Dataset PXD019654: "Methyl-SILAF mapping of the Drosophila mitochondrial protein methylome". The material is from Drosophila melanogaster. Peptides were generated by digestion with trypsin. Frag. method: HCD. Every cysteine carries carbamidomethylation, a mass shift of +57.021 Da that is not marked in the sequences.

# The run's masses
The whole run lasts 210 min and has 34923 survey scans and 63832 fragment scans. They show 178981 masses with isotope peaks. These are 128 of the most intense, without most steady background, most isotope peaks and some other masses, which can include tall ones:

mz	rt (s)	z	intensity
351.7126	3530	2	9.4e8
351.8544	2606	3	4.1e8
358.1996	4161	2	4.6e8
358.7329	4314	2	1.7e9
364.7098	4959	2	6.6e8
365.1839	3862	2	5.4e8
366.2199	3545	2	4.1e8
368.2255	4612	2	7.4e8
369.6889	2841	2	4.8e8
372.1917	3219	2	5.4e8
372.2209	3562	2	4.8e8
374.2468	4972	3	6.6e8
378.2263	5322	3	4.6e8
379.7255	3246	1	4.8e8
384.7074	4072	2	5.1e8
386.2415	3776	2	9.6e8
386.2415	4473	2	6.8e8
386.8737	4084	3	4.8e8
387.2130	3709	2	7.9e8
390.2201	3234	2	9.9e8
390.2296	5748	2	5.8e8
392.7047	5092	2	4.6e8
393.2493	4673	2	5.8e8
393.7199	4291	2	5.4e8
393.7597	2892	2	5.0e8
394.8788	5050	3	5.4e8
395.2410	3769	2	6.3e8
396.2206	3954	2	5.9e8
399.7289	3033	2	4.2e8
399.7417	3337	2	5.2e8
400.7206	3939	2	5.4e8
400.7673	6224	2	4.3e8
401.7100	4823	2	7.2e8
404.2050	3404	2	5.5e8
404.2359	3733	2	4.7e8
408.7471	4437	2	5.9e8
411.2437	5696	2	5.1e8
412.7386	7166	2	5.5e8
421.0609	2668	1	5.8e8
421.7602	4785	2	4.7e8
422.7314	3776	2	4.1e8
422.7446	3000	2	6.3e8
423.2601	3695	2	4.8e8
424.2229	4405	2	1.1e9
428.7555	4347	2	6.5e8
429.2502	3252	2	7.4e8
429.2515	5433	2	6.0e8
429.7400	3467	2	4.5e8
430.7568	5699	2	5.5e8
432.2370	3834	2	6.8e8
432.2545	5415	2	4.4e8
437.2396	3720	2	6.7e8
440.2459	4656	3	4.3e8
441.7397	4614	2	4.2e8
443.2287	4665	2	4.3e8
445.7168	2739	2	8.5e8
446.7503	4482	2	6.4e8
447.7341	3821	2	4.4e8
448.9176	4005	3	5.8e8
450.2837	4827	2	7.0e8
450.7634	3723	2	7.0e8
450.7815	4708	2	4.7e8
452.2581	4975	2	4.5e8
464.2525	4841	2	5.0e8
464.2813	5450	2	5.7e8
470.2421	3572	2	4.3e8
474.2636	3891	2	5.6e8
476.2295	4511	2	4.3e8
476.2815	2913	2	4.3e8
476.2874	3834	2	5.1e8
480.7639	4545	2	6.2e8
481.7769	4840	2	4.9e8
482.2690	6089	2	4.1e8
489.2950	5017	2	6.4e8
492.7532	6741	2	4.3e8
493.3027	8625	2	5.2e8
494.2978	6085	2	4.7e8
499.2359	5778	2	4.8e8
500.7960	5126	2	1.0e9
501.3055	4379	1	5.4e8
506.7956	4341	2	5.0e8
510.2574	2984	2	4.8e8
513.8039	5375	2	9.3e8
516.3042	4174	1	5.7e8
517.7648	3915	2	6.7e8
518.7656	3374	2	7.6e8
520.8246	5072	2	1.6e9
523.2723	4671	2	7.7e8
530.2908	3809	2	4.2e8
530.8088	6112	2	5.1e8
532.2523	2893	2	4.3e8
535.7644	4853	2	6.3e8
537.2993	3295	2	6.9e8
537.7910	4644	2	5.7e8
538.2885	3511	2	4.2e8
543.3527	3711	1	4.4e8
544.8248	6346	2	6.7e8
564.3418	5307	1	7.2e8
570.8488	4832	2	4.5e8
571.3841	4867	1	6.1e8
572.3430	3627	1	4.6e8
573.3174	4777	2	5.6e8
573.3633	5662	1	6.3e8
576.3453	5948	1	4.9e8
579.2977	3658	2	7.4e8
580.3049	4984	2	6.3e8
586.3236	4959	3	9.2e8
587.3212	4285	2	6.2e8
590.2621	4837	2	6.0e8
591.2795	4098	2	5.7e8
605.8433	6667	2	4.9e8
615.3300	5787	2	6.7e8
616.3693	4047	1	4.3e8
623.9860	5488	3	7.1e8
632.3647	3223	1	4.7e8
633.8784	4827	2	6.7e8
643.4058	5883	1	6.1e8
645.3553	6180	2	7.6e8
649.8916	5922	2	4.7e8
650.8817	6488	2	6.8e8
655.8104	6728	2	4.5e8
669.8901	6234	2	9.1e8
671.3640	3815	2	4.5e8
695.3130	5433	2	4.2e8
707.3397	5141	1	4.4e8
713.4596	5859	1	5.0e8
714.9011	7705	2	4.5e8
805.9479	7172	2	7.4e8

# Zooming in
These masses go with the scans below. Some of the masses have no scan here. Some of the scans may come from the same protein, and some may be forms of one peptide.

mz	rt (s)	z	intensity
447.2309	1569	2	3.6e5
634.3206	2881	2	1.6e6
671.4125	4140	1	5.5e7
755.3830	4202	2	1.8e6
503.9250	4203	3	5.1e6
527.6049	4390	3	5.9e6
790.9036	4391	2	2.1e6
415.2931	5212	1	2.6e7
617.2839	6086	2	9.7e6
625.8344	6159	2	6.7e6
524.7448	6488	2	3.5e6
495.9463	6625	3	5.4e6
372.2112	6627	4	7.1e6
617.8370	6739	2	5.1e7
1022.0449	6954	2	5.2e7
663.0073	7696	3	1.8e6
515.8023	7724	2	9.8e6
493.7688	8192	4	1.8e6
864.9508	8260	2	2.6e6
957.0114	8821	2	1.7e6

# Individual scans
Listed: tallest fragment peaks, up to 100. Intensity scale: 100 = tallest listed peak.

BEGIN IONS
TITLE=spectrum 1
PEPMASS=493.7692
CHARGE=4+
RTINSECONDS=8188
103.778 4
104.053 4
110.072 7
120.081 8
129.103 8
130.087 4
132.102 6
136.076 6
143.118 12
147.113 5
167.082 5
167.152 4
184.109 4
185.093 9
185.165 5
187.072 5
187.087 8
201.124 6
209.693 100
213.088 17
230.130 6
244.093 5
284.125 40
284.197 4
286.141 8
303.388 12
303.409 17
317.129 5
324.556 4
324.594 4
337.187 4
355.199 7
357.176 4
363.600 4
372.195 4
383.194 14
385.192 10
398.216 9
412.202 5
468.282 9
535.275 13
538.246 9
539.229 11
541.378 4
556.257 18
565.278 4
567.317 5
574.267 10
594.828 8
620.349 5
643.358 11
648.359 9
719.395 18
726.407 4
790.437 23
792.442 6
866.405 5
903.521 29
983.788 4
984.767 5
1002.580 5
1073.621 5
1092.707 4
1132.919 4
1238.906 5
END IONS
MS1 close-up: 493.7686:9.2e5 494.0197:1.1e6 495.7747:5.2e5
Likeliest peptide: QMGIGSIPDAVLAALHNHK (prob. 0.99)
Source protein: GM14349p (anon-WO0153538.36, Q9VAC1)
Ion assignments:
104.053 → Imm-M
110.072 → Imm-H
129.103 → y1-H2O
130.087 → y1-NH3
147.113 → y1
284.125 → int PDA
284.197 → int AVL
286.141 → int DAV
317.129 → b3
355.199 → int GSIP
383.194 → int PDAV
398.216 → y3
412.202 → b4-H2O
535.275 → y4
556.257 → b6-H2O
567.317 → int PDAVLA
574.267 → b6
594.828 → y11 2+
643.358 → y12 2+
648.359 → y5
719.395 → y6
790.437 → y7
903.521 → y8
1002.580 → y9
1073.621 → y10

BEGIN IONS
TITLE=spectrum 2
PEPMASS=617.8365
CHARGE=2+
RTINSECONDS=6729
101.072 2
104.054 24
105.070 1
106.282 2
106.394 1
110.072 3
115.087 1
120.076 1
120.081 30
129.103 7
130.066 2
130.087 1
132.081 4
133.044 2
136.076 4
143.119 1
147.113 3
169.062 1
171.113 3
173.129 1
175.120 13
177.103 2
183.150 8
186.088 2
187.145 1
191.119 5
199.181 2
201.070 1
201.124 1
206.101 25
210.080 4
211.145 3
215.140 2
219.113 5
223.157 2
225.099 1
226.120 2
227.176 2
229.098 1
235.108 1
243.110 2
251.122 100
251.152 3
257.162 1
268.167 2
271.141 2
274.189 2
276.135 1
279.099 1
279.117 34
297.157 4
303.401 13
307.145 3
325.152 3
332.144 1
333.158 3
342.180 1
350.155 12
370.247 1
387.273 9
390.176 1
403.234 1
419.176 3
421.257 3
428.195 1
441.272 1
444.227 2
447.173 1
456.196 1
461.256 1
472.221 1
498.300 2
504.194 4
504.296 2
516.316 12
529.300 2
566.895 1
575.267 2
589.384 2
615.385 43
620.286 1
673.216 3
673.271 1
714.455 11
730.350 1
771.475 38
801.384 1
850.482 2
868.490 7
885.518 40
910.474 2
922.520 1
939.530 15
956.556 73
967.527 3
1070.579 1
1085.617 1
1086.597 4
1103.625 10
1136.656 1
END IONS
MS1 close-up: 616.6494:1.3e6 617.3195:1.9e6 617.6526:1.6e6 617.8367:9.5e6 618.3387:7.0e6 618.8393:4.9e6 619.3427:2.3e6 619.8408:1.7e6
Likeliest peptide: MFANGVVELVR (prob. 0.99)
Source protein: GM14349p (anon-WO0153538.36, Q9VAC1)
Ion assignments:
104.054 → Imm-M
120.081 → Imm-F
175.120 → y1
186.088 → int AN
191.119 → int FA-CO
219.113 → int FA
243.110 → int ANG
251.122 → a2
257.162 → y2-NH3
271.141 → int NGV
274.189 → y2
279.117 → b2
332.144 → b3-H2O
333.158 → int FAN
342.180 → int ANGV
350.155 → b3
370.247 → y3-NH3
387.273 → y3
390.176 → int FANG
441.272 → int VVEL
447.173 → b4-NH3
498.300 → y4-H2O
504.194 → b5-NH3
516.316 → y4
615.385 → y5
620.286 → b6
714.455 → y6
771.475 → y7
868.490 → y8-NH3
885.518 → y8
939.530 → y9-NH3
956.556 → y9
1085.617 → y10-H2O
1086.597 → y10-NH3
1103.625 → y10

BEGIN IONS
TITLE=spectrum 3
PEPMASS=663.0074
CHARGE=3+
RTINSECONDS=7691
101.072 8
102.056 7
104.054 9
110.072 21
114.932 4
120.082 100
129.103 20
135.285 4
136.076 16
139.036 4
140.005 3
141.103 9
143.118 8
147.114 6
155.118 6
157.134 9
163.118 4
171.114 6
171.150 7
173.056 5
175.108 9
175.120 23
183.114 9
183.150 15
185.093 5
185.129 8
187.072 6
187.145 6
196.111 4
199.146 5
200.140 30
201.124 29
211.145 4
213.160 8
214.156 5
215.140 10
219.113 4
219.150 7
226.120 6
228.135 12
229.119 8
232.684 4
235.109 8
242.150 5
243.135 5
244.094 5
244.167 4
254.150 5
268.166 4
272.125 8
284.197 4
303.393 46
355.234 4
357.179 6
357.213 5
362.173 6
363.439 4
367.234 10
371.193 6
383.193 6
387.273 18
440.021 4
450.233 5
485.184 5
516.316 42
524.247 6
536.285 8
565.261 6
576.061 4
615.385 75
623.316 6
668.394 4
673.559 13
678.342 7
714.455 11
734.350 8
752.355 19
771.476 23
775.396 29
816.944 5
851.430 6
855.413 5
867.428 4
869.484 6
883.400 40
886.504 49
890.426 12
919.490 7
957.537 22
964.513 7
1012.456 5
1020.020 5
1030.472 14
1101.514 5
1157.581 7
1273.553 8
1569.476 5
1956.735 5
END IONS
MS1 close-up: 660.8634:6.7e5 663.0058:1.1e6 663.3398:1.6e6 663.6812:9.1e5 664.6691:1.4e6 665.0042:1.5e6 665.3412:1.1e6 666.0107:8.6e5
Relative to scan 2, this peptide measures about 752.34 Da heavier. Recurring here: that scan's y1, y3, y4, y5, y6 and y7.
Likeliest peptide: DLGIHSEMFAN(+0.98)GVVELVR (prob. 0.99)
Source protein: GM14349p (anon-WO0153538.36, Q9VAC1)
Ion assignments:
102.056 → Imm-E
104.054 → Imm-M
110.072 → Imm-H
120.082 → Imm-F
143.118 → int LG-CO
171.114 → int LG
171.150 → int VV-CO
173.056 → int N(+0.98)G
175.120 → y1
187.072 → int AN(+0.98)
199.146 → int VV
201.124 → a2
213.160 → int LV
215.140 → int EL-CO
219.113 → int FA
229.119 → b2
243.135 → int EL
244.094 → int AN(+0.98)G
272.125 → int N(+0.98)GV
284.197 → int LGI
371.193 → int N(+0.98)GVV
387.273 → y3
485.184 → int HSEM
516.316 → y4
536.285 → b5
615.385 → y5
623.316 → b6
714.455 → y6
734.350 → b7-H2O
752.355 → b7
771.476 → y7
851.430 → y15 2+
869.484 → y8-NH3
883.400 → b8
886.504 → y8
957.537 → y9
1012.456 → b9-H2O
1030.472 → b9
1101.514 → b10
1273.553 → b12

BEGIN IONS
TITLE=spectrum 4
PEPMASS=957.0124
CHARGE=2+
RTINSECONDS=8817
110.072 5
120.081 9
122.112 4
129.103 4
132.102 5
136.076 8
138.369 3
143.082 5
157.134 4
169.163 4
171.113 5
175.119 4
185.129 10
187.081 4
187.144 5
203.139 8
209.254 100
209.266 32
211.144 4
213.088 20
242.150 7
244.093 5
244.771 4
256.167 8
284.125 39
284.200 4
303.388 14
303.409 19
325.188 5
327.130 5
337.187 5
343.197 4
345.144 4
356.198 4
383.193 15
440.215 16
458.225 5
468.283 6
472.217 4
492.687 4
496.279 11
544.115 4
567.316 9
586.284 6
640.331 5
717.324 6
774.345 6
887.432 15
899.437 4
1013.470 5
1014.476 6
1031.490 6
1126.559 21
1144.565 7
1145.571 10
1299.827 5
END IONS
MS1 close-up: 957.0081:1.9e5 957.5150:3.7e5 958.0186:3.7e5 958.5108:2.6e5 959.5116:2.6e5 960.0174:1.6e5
Likeliest peptide: DGATLQMGIGSIPDAVLAAL (prob. 0.99)
Source protein: GM14349p (anon-WO0153538.36, Q9VAC1)
Ion assignments:
132.102 → y1
185.129 → y2-H2O
203.139 → y2
244.093 → b3
256.167 → y3-H2O
284.125 → int PDA
325.188 → int TLQ-H2O
327.130 → b4-H2O
343.197 → int TLQ
345.144 → b4
383.193 → int PDAV
440.215 → b5-H2O
458.225 → b5
496.279 → int PDAVL
567.316 → int PDAVLA
586.284 → b6
717.324 → b7
774.345 → b8
887.432 → b9
1013.470 → b11-H2O
1014.476 → b11-H2O M+1
1031.490 → b11
1126.559 → b12-H2O
1144.565 → b12
1145.571 → b12 M+1

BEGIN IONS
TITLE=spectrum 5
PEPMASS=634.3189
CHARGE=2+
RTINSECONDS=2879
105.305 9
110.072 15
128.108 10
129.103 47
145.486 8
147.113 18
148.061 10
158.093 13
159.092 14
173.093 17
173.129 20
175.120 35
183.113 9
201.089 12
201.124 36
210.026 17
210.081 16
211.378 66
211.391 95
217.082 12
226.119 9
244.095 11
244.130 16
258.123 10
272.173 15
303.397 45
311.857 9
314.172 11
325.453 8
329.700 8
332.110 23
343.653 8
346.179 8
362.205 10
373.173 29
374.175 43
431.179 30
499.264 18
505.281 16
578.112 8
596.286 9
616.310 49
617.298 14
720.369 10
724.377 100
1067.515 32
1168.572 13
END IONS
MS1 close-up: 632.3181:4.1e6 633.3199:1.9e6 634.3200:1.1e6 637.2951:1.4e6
Likeliest peptide: VTDDLPQHGTGK (prob. 0.99)
Source protein: GM14349p (anon-WO0153538.36, Q9VAC1)
Ion assignments:
110.072 → Imm-H
129.103 → y1-H2O
147.113 → y1
173.129 → a2
183.113 → b2-H2O
201.124 → b2
332.110 → int TDD
362.205 → y4
431.179 → b4
499.264 → y5
724.377 → y7
1067.515 → y10
1168.572 → y11

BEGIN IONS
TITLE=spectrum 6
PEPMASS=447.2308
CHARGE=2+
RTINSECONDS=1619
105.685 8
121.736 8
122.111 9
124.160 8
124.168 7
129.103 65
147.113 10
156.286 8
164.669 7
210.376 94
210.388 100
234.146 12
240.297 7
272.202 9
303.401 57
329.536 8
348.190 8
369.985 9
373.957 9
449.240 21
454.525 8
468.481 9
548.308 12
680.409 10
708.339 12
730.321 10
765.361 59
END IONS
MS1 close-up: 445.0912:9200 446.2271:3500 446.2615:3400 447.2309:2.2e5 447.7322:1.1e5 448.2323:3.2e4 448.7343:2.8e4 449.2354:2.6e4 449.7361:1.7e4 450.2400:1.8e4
Likeliest peptide: KGCVTNSK (prob. 0.99)
Source protein: GM14349p (anon-WO0153538.36, Q9VAC1)
Ion assignments:
129.103 → y1-H2O
147.113 → y1
234.146 → y2
348.190 → y3
449.240 → y4
548.308 → y5
708.339 → y6
730.321 → b7-NH3
765.361 → y7

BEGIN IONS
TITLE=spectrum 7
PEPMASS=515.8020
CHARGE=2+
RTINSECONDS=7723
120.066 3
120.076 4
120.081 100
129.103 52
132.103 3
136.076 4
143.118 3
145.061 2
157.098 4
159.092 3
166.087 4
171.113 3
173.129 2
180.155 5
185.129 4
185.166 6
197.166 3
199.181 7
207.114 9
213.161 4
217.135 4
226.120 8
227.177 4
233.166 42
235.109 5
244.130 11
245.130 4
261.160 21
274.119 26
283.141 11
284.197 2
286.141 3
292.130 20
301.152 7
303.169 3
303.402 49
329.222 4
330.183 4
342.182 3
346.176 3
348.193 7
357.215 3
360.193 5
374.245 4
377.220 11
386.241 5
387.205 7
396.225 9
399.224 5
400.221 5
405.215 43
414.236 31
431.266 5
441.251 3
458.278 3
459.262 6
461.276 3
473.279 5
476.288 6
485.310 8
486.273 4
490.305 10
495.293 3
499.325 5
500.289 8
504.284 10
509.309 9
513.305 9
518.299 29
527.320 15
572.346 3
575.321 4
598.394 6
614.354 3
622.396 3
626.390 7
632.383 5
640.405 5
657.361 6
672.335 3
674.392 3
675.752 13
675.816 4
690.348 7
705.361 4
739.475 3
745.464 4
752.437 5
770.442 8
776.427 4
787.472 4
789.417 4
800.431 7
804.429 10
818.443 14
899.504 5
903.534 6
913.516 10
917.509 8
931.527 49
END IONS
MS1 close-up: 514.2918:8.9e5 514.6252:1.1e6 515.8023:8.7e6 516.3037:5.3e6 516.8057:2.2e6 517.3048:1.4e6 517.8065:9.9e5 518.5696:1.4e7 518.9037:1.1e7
Likeliest peptide: IVGSFLIGD(-18.01)K (prob. 0.35)
Source protein: GM14349p (anon-WO0153538.36, Q9VAC1), if the peptide is right
Ion assignments:
120.081 → Imm-F
129.103 → y1-H2O
185.166 → a2
213.161 → b2
226.120 → y2-H2O
244.130 → y2
274.119 → int GSF-H2O
283.141 → y3-H2O
284.197 → int LIG
292.130 → int GSF
301.152 → y3
329.222 → a4
330.183 → int SFL-H2O
348.193 → int SFL
357.215 → b4
374.245 → int FLI
396.225 → y4-H2O
405.215 → int GSFL
414.236 → y4
431.266 → int FLIG
459.262 → y9 2+
461.276 → int SFLI
476.288 → a5
486.273 → b5-H2O
504.284 → b5
509.309 → y5-H2O
527.320 → y5
657.361 → y6-NH3
674.392 → y6
787.472 → b8
800.431 → y8-H2O
818.443 → y8
899.504 → y9-H2O
917.509 → y9

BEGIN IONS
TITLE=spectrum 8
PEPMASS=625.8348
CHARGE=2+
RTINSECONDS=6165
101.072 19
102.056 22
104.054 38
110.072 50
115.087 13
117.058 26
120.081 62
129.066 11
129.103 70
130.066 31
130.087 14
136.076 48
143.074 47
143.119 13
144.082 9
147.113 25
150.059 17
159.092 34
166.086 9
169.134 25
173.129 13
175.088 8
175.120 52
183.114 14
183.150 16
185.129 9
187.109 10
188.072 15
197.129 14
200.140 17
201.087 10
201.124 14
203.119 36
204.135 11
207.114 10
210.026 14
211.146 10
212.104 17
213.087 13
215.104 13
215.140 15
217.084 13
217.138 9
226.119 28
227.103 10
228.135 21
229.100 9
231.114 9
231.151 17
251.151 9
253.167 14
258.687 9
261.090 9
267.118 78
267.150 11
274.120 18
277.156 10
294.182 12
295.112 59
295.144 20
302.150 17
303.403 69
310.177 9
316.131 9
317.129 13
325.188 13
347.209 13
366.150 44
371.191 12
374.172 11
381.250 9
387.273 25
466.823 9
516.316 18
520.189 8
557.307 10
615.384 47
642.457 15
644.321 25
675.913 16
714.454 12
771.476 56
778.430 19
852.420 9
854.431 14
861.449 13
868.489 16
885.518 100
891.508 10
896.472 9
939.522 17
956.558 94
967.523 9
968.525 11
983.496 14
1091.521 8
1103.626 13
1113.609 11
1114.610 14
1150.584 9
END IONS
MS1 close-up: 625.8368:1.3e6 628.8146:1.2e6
Compared with scan 2, this peptide measures about 16.00 Da heavier. The peaks in common include that scan's y3, y4, y5, y6, y7, y8, y9 and y10. Shifted by that mass: that scan's b2 to 295.112, b3 to 366.150.
Likeliest peptide: M(+15.99)FANGVVELVR (prob. 0.99)
Source protein: GM14349p (anon-WO0153538.36, Q9VAC1)
Ion assignments:
102.056 → Imm-E
104.054 → Imm-M
120.081 → Imm-F
175.120 → y1
231.114 → b2-CH4SO
267.118 → a2
295.112 → b2
302.150 → b3-CH4SO
366.150 → b3
387.273 → y3
516.316 → y4
520.189 → b5-NH3
615.384 → y5
714.454 → y6
771.476 → y7
868.489 → y8-NH3
885.518 → y8
939.522 → y9-NH3
956.558 → y9
1103.626 → y10

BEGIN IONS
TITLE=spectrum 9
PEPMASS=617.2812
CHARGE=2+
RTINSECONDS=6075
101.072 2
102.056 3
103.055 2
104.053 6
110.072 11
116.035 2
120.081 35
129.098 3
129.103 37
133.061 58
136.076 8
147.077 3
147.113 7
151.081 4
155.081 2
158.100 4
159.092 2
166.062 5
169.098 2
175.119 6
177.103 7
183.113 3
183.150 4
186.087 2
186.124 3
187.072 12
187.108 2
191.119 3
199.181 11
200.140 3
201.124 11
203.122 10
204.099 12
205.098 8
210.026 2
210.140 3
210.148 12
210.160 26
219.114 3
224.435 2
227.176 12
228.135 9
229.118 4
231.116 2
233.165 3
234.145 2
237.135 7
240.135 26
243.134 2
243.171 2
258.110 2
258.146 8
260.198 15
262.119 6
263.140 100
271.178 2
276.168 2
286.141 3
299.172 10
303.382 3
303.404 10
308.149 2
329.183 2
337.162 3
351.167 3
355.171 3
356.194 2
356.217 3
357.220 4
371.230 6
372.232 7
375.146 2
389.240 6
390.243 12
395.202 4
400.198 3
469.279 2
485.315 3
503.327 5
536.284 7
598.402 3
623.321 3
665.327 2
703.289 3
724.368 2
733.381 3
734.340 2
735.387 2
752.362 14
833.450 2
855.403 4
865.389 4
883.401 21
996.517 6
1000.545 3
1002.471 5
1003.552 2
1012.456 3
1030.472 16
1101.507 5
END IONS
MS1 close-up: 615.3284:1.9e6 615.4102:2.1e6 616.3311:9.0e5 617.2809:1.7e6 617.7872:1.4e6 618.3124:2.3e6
Relative to scan 3, this peptide measures about 753.45 Da lighter. Shared peaks include scan 3's b2, b5, b6, b7, b8, b9 and b10.
Likeliest peptide: DLGIHSEMFAN (prob. 0.90)
Source protein: GM14349p (anon-WO0153538.36, Q9VAC1)
Ion assignments:
102.056 → Imm-E
104.053 → Imm-M
110.072 → Imm-H
116.035 → y1-NH3
120.081 → Imm-F
133.061 → y1
186.087 → y2-H2O
187.072 → y2-NH3
201.124 → a2
204.099 → y2
229.118 → b2
258.146 → a3
286.141 → b3
351.167 → y3
395.202 → int GIHS
536.284 → b5
623.321 → b6
724.368 → a7
752.362 → b7
855.403 → a8
865.389 → b8-H2O
883.401 → b8
1002.471 → a9
1012.456 → b9-H2O
1030.472 → b9
1101.507 → b10

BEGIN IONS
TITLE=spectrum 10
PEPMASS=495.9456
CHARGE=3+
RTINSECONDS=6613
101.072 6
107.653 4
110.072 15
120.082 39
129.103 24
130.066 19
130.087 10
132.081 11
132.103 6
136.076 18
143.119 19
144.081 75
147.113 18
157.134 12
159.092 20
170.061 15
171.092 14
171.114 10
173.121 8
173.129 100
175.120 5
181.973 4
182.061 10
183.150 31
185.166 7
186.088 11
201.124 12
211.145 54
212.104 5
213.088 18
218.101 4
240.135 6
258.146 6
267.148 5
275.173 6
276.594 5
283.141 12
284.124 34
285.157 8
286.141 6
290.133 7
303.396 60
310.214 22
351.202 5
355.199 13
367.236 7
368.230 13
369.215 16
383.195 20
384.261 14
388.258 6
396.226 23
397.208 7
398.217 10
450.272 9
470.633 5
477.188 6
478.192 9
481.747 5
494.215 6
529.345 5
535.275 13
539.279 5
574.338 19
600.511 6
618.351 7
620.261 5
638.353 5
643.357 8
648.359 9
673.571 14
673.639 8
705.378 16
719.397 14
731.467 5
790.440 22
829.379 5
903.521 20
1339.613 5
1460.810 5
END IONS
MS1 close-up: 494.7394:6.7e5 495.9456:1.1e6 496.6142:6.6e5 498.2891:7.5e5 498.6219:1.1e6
Against scan 1, the neutral mass is about 486.23 Da lighter. The peaks in common include that scan's y1, y3, y4, y5, y6, y7, y8 and y12 2+.
Likeliest peptide: SIPDAVLAALHNHK (prob. 0.99)
Source protein: GM14349p (anon-WO0153538.36, Q9VAC1)
Ion assignments:
110.072 → Imm-H
129.103 → y1-H2O
130.087 → y1-NH3
147.113 → y1
173.129 → a2
201.124 → b2
267.148 → y2-NH3
284.124 → int PDA
286.141 → int DAV
383.195 → int PDAV
397.208 → int IPDA
398.217 → y3
535.275 → y4
643.357 → y12 2+
648.359 → y5
719.397 → y6
790.440 → y7
903.521 → y8

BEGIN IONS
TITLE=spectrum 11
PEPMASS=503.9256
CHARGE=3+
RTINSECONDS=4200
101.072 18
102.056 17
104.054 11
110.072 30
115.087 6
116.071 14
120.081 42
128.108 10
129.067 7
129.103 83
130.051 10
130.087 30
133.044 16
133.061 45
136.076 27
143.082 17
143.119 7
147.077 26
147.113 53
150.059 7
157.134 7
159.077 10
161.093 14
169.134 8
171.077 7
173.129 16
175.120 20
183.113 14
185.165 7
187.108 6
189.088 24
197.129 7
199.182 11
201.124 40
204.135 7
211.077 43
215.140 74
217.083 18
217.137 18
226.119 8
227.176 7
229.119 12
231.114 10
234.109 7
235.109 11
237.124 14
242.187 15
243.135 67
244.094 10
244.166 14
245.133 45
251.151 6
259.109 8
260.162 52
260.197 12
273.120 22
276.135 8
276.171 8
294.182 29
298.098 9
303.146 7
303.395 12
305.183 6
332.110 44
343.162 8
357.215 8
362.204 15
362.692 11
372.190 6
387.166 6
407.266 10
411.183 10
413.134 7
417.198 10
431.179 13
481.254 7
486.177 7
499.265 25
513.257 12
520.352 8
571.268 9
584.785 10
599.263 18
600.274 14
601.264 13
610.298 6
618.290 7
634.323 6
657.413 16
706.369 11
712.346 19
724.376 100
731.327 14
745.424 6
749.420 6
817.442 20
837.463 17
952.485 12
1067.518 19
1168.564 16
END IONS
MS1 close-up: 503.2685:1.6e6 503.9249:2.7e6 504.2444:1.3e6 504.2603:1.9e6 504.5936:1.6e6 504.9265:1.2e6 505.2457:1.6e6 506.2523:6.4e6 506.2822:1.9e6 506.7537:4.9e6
Against scan 5, the neutral mass is about 242.13 Da heavier. Shared peaks include scan 5's y1, y4, y5, y7, y10 and y11.
Likeliest peptide: IEVTDDLPQHGTGK (prob. 0.99)
Source protein: GM14349p (anon-WO0153538.36, Q9VAC1)
Ion assignments:
101.072 → Imm-Q
102.056 → Imm-E
110.072 → Imm-H
129.103 → y1-H2O
130.087 → y1-NH3
147.113 → y1
187.108 → y2-NH3
204.135 → y2
215.140 → a2
243.135 → b2
305.183 → y3
332.110 → int TDD
362.204 → y4
362.692 → y7 2+
431.179 → int VTDD
481.254 → y5-H2O
499.265 → y5
584.785 → y11 2+
610.298 → y6-NH3
634.323 → y12 2+
706.369 → y7-H2O
724.376 → y7
837.463 → y8
952.485 → y9
1067.518 → y10
1168.564 → y11

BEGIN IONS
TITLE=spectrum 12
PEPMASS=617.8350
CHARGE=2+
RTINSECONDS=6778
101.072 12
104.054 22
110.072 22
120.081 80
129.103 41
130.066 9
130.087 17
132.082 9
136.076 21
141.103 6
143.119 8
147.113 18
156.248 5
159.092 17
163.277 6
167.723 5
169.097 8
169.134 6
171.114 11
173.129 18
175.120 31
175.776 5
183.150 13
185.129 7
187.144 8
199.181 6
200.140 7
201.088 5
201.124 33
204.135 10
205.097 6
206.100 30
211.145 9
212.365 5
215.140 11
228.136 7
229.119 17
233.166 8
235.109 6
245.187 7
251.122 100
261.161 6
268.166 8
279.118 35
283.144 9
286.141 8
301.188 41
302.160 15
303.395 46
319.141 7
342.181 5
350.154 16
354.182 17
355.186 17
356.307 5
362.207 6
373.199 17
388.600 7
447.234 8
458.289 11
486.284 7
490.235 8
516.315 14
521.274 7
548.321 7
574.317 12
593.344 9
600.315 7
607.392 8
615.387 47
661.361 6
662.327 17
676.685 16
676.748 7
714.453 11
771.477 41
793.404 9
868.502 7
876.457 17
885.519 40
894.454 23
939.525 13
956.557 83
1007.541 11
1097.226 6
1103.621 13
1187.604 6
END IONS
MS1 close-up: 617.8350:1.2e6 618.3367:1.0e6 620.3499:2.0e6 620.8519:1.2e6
Same precursor as scan 2. The peaks in common include that scan's y1, y4, y5, y6, y7, y8, y9 and y10.
Likeliest peptide: MFANGVVELVR (prob. 0.99)
Source protein: GM14349p (anon-WO0153538.36, Q9VAC1)
Ion assignments:
104.054 → Imm-M
120.081 → Imm-F
175.120 → y1
251.122 → a2
279.118 → b2
342.181 → int ANGV
350.154 → b3
516.315 → y4
615.387 → y5
714.453 → y6
771.477 → y7
868.502 → y8-NH3
885.519 → y8
939.525 → y9-NH3
956.557 → y9
1103.621 → y10

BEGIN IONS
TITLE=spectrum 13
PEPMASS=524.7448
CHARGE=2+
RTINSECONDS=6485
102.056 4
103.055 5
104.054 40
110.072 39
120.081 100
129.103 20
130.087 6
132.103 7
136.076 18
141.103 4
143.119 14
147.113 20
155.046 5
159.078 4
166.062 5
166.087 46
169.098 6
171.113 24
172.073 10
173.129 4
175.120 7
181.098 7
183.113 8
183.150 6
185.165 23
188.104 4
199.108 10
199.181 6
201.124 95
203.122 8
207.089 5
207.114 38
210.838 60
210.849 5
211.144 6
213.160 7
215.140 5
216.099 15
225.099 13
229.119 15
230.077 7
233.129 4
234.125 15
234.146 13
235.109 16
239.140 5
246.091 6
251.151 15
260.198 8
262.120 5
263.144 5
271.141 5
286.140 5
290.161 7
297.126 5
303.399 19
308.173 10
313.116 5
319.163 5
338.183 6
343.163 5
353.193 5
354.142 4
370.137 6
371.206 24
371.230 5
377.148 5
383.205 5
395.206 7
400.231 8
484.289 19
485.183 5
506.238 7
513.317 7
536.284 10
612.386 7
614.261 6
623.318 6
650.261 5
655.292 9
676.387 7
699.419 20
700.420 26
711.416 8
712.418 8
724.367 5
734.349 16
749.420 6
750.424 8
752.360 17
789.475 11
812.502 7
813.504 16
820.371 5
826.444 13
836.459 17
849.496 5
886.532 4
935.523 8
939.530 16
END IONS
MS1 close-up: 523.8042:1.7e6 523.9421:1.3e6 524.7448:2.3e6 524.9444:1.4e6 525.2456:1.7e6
Relative to scan 9, the neutral mass is about 185.07 Da lighter. Recurring here: scan 9's b2, b3, b5, b6 and b7.
Likeliest peptide: DLGIHSEMF (prob. 0.85)
Source protein: GM14349p (anon-WO0153538.36, Q9VAC1)
Ion assignments:
102.056 → Imm-E
104.054 → Imm-M
110.072 → Imm-H
120.081 → Imm-F
166.087 → y1
201.124 → a2
229.119 → b2
286.140 → b3
297.126 → y2
308.173 → int GIH
338.183 → int IHS
354.142 → int HSE
395.206 → int GIHS
485.183 → int HSEM
536.284 → b5
623.318 → b6
650.261 → y5
724.367 → a7
734.349 → b7-H2O
752.360 → b7
820.371 → y7

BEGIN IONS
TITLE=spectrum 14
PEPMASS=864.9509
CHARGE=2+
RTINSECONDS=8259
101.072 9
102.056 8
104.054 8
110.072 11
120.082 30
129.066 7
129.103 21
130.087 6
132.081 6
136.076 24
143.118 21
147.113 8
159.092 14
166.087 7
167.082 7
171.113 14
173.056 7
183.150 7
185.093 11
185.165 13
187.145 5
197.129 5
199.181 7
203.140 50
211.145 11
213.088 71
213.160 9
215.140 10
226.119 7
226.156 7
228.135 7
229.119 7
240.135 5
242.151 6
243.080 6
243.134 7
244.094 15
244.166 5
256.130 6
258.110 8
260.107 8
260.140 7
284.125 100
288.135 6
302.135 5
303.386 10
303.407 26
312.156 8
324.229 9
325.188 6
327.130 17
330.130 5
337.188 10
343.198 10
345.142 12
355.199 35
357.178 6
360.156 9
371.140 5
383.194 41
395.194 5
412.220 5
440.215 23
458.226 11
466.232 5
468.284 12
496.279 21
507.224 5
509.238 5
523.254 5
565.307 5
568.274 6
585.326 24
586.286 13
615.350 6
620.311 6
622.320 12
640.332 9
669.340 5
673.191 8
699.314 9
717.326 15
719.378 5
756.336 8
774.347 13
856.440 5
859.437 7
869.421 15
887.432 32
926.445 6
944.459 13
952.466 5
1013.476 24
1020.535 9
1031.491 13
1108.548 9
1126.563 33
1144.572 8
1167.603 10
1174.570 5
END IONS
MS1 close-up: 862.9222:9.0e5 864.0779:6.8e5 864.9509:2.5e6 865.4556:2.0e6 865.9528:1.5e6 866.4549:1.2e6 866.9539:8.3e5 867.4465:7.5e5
Compared with scan 4, the neutral mass is about 184.12 Da lighter. Shared peaks include scan 4's b4, b5, b6, b7, b8, b9, b11 and b12.
Likeliest peptide: DGATLQMGIGSIPDAVLA (prob. 0.99)
Source protein: GM14349p (anon-WO0153538.36, Q9VAC1)
Ion assignments:
101.072 → Imm-Q
104.054 → Imm-M
173.056 → b2
203.140 → y2
228.135 → int GIG
244.094 → b3
284.125 → int PDA
325.188 → int TLQ-H2O
327.130 → b4-H2O
343.198 → int TLQ
345.142 → b4
355.199 → int GSIP
383.194 → int PDAV
440.215 → b5-H2O
458.226 → b5
496.279 → int PDAVL
568.274 → b6-H2O
585.326 → y6
586.286 → b6
699.314 → b7-H2O
717.326 → b7
756.336 → b8-H2O
774.347 → b8
856.440 → precursor-NH3 2+
859.437 → a9
869.421 → b9-H2O
887.432 → b9
926.445 → b10-H2O
944.459 → b10
1013.476 → b11-H2O
1031.491 → b11
1126.563 → b12-H2O
1144.572 → b12

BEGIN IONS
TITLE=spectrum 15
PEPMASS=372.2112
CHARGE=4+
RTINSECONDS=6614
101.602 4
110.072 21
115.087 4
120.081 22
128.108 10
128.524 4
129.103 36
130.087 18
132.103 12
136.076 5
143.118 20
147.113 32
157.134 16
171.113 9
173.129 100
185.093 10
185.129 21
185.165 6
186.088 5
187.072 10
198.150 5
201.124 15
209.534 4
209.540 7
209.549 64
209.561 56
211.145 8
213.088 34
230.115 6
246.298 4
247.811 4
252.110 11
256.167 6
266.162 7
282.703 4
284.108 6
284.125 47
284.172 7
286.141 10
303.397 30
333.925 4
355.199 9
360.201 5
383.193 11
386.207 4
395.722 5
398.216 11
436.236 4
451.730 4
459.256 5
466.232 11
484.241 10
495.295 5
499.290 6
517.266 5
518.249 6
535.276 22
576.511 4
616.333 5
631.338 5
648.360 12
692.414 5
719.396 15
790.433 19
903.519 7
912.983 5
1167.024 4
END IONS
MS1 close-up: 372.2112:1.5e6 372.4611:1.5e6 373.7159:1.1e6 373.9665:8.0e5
Same neutral mass as scan 10, at another charge and at about the same time. Shared peaks include scan 10's b2, y1, y3, y4, y5, y6, y7 and y8.
Likeliest peptide: SIPDAVLAALHNHK (prob. 0.99)
Source protein: GM14349p (anon-WO0153538.36, Q9VAC1)
Ion assignments:
110.072 → Imm-H
129.103 → y1-H2O
130.087 → y1-NH3
147.113 → y1
173.129 → a2
201.124 → b2
256.167 → int LAA
266.162 → y2-H2O
284.125 → int PDA
284.172 → y2
286.141 → int DAV
360.201 → y6 2+
383.193 → int PDAV
395.722 → y7 2+
398.216 → y3
466.232 → b5-H2O
484.241 → b5
517.266 → y4-H2O
518.249 → y4-NH3
535.276 → y4
631.338 → y5-NH3
648.360 → y5
719.396 → y6
790.433 → y7
903.519 → y8

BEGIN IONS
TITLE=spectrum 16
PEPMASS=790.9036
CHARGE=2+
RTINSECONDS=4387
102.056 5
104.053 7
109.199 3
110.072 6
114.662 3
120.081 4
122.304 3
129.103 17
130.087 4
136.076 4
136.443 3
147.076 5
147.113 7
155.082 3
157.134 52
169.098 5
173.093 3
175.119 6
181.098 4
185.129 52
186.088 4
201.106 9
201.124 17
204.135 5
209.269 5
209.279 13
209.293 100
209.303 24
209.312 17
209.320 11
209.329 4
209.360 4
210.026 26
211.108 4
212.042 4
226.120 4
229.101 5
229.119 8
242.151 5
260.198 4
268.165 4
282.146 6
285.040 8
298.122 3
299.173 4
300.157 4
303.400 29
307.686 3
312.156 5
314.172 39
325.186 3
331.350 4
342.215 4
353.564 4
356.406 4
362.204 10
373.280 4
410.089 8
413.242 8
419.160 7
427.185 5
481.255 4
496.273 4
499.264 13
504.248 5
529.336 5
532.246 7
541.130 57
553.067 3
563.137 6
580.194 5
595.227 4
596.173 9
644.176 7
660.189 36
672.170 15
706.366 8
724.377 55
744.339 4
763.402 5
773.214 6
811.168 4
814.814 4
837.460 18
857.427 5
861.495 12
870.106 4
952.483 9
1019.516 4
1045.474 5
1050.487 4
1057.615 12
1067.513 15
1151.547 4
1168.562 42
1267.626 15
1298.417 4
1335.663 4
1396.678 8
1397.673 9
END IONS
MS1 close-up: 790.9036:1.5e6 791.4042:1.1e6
Compared with scan 11, the neutral mass is about 71.04 Da heavier. The peaks in common include scan 11's y2, y4, y5, y7, y8, y9, y10 and y11. Moved by the same mass: that scan's b2 to 314.172 (b3 here).
Likeliest peptide: AIEVTDDLPQHGTGK (prob. 0.99)
Source protein: GM14349p (anon-WO0153538.36, Q9VAC1)
Ion assignments:
102.056 → Imm-E
110.072 → Imm-H
129.103 → y1-H2O
130.087 → y1-NH3
147.113 → y1
157.134 → a2
185.129 → b2
204.135 → y2
314.172 → b3
362.204 → y4
413.242 → b4
481.255 → y5-H2O
496.273 → b5-H2O
499.264 → y5
706.366 → y7-H2O
724.377 → y7
744.339 → b7
837.460 → y8
857.427 → b8
952.483 → y9
1050.487 → y10-NH3
1067.513 → y10
1151.547 → y11-NH3
1168.562 → y11
1267.626 → y12
1396.678 → y13
1397.673 → y13 M+1

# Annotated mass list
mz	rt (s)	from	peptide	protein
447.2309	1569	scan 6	KGCVTNSK	GM14349p (Q9VAC1)
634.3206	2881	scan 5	VTDDLPQHGTGK	GM14349p (Q9VAC1)
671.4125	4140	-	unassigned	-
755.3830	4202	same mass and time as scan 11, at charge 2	IEVTDDLPQHGTGK	GM14349p (Q9VAC1)
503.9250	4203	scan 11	IEVTDDLPQHGTGK	GM14349p (Q9VAC1)
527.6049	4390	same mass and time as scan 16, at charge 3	AIEVTDDLPQHGTGK	GM14349p (Q9VAC1)
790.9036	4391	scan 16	AIEVTDDLPQHGTGK	GM14349p (Q9VAC1)
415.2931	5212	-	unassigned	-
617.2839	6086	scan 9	DLGIHSEMFAN	GM14349p (Q9VAC1)
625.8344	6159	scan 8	M(+15.99)FANGVVELVR	GM14349p (Q9VAC1)
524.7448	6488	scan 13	DLGIHSEMF	GM14349p (Q9VAC1)
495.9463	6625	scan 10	SIPDAVLAALHNHK	GM14349p (Q9VAC1)
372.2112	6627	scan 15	SIPDAVLAALHNHK	GM14349p (Q9VAC1)
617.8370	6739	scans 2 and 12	MFANGVVELVR	GM14349p (Q9VAC1)
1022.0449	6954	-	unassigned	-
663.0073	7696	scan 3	DLGIHSEMFAN(+0.98)GVVELVR	GM14349p (Q9VAC1)
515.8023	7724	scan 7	IVGSFLIGD(-18.01)K (only a guess)	GM14349p (Q9VAC1), if the peptide is right
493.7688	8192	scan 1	QMGIGSIPDAVLAALHNHK	GM14349p (Q9VAC1)
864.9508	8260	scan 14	DGATLQMGIGSIPDAVLA	GM14349p (Q9VAC1)
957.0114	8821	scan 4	DGATLQMGIGSIPDAVLAAL	GM14349p (Q9VAC1)

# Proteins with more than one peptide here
- Scans 1, 2, 3, 4, 5, 6, 8, 9, 10, 11, 12, 13, 14, 15 and 16: 12 peptides of GM14349p (anon-WO0153538.36, Q9VAC1). These scans cover residues 215-229 and 248-297 of its 477 residues. Scan 7 may belong here too.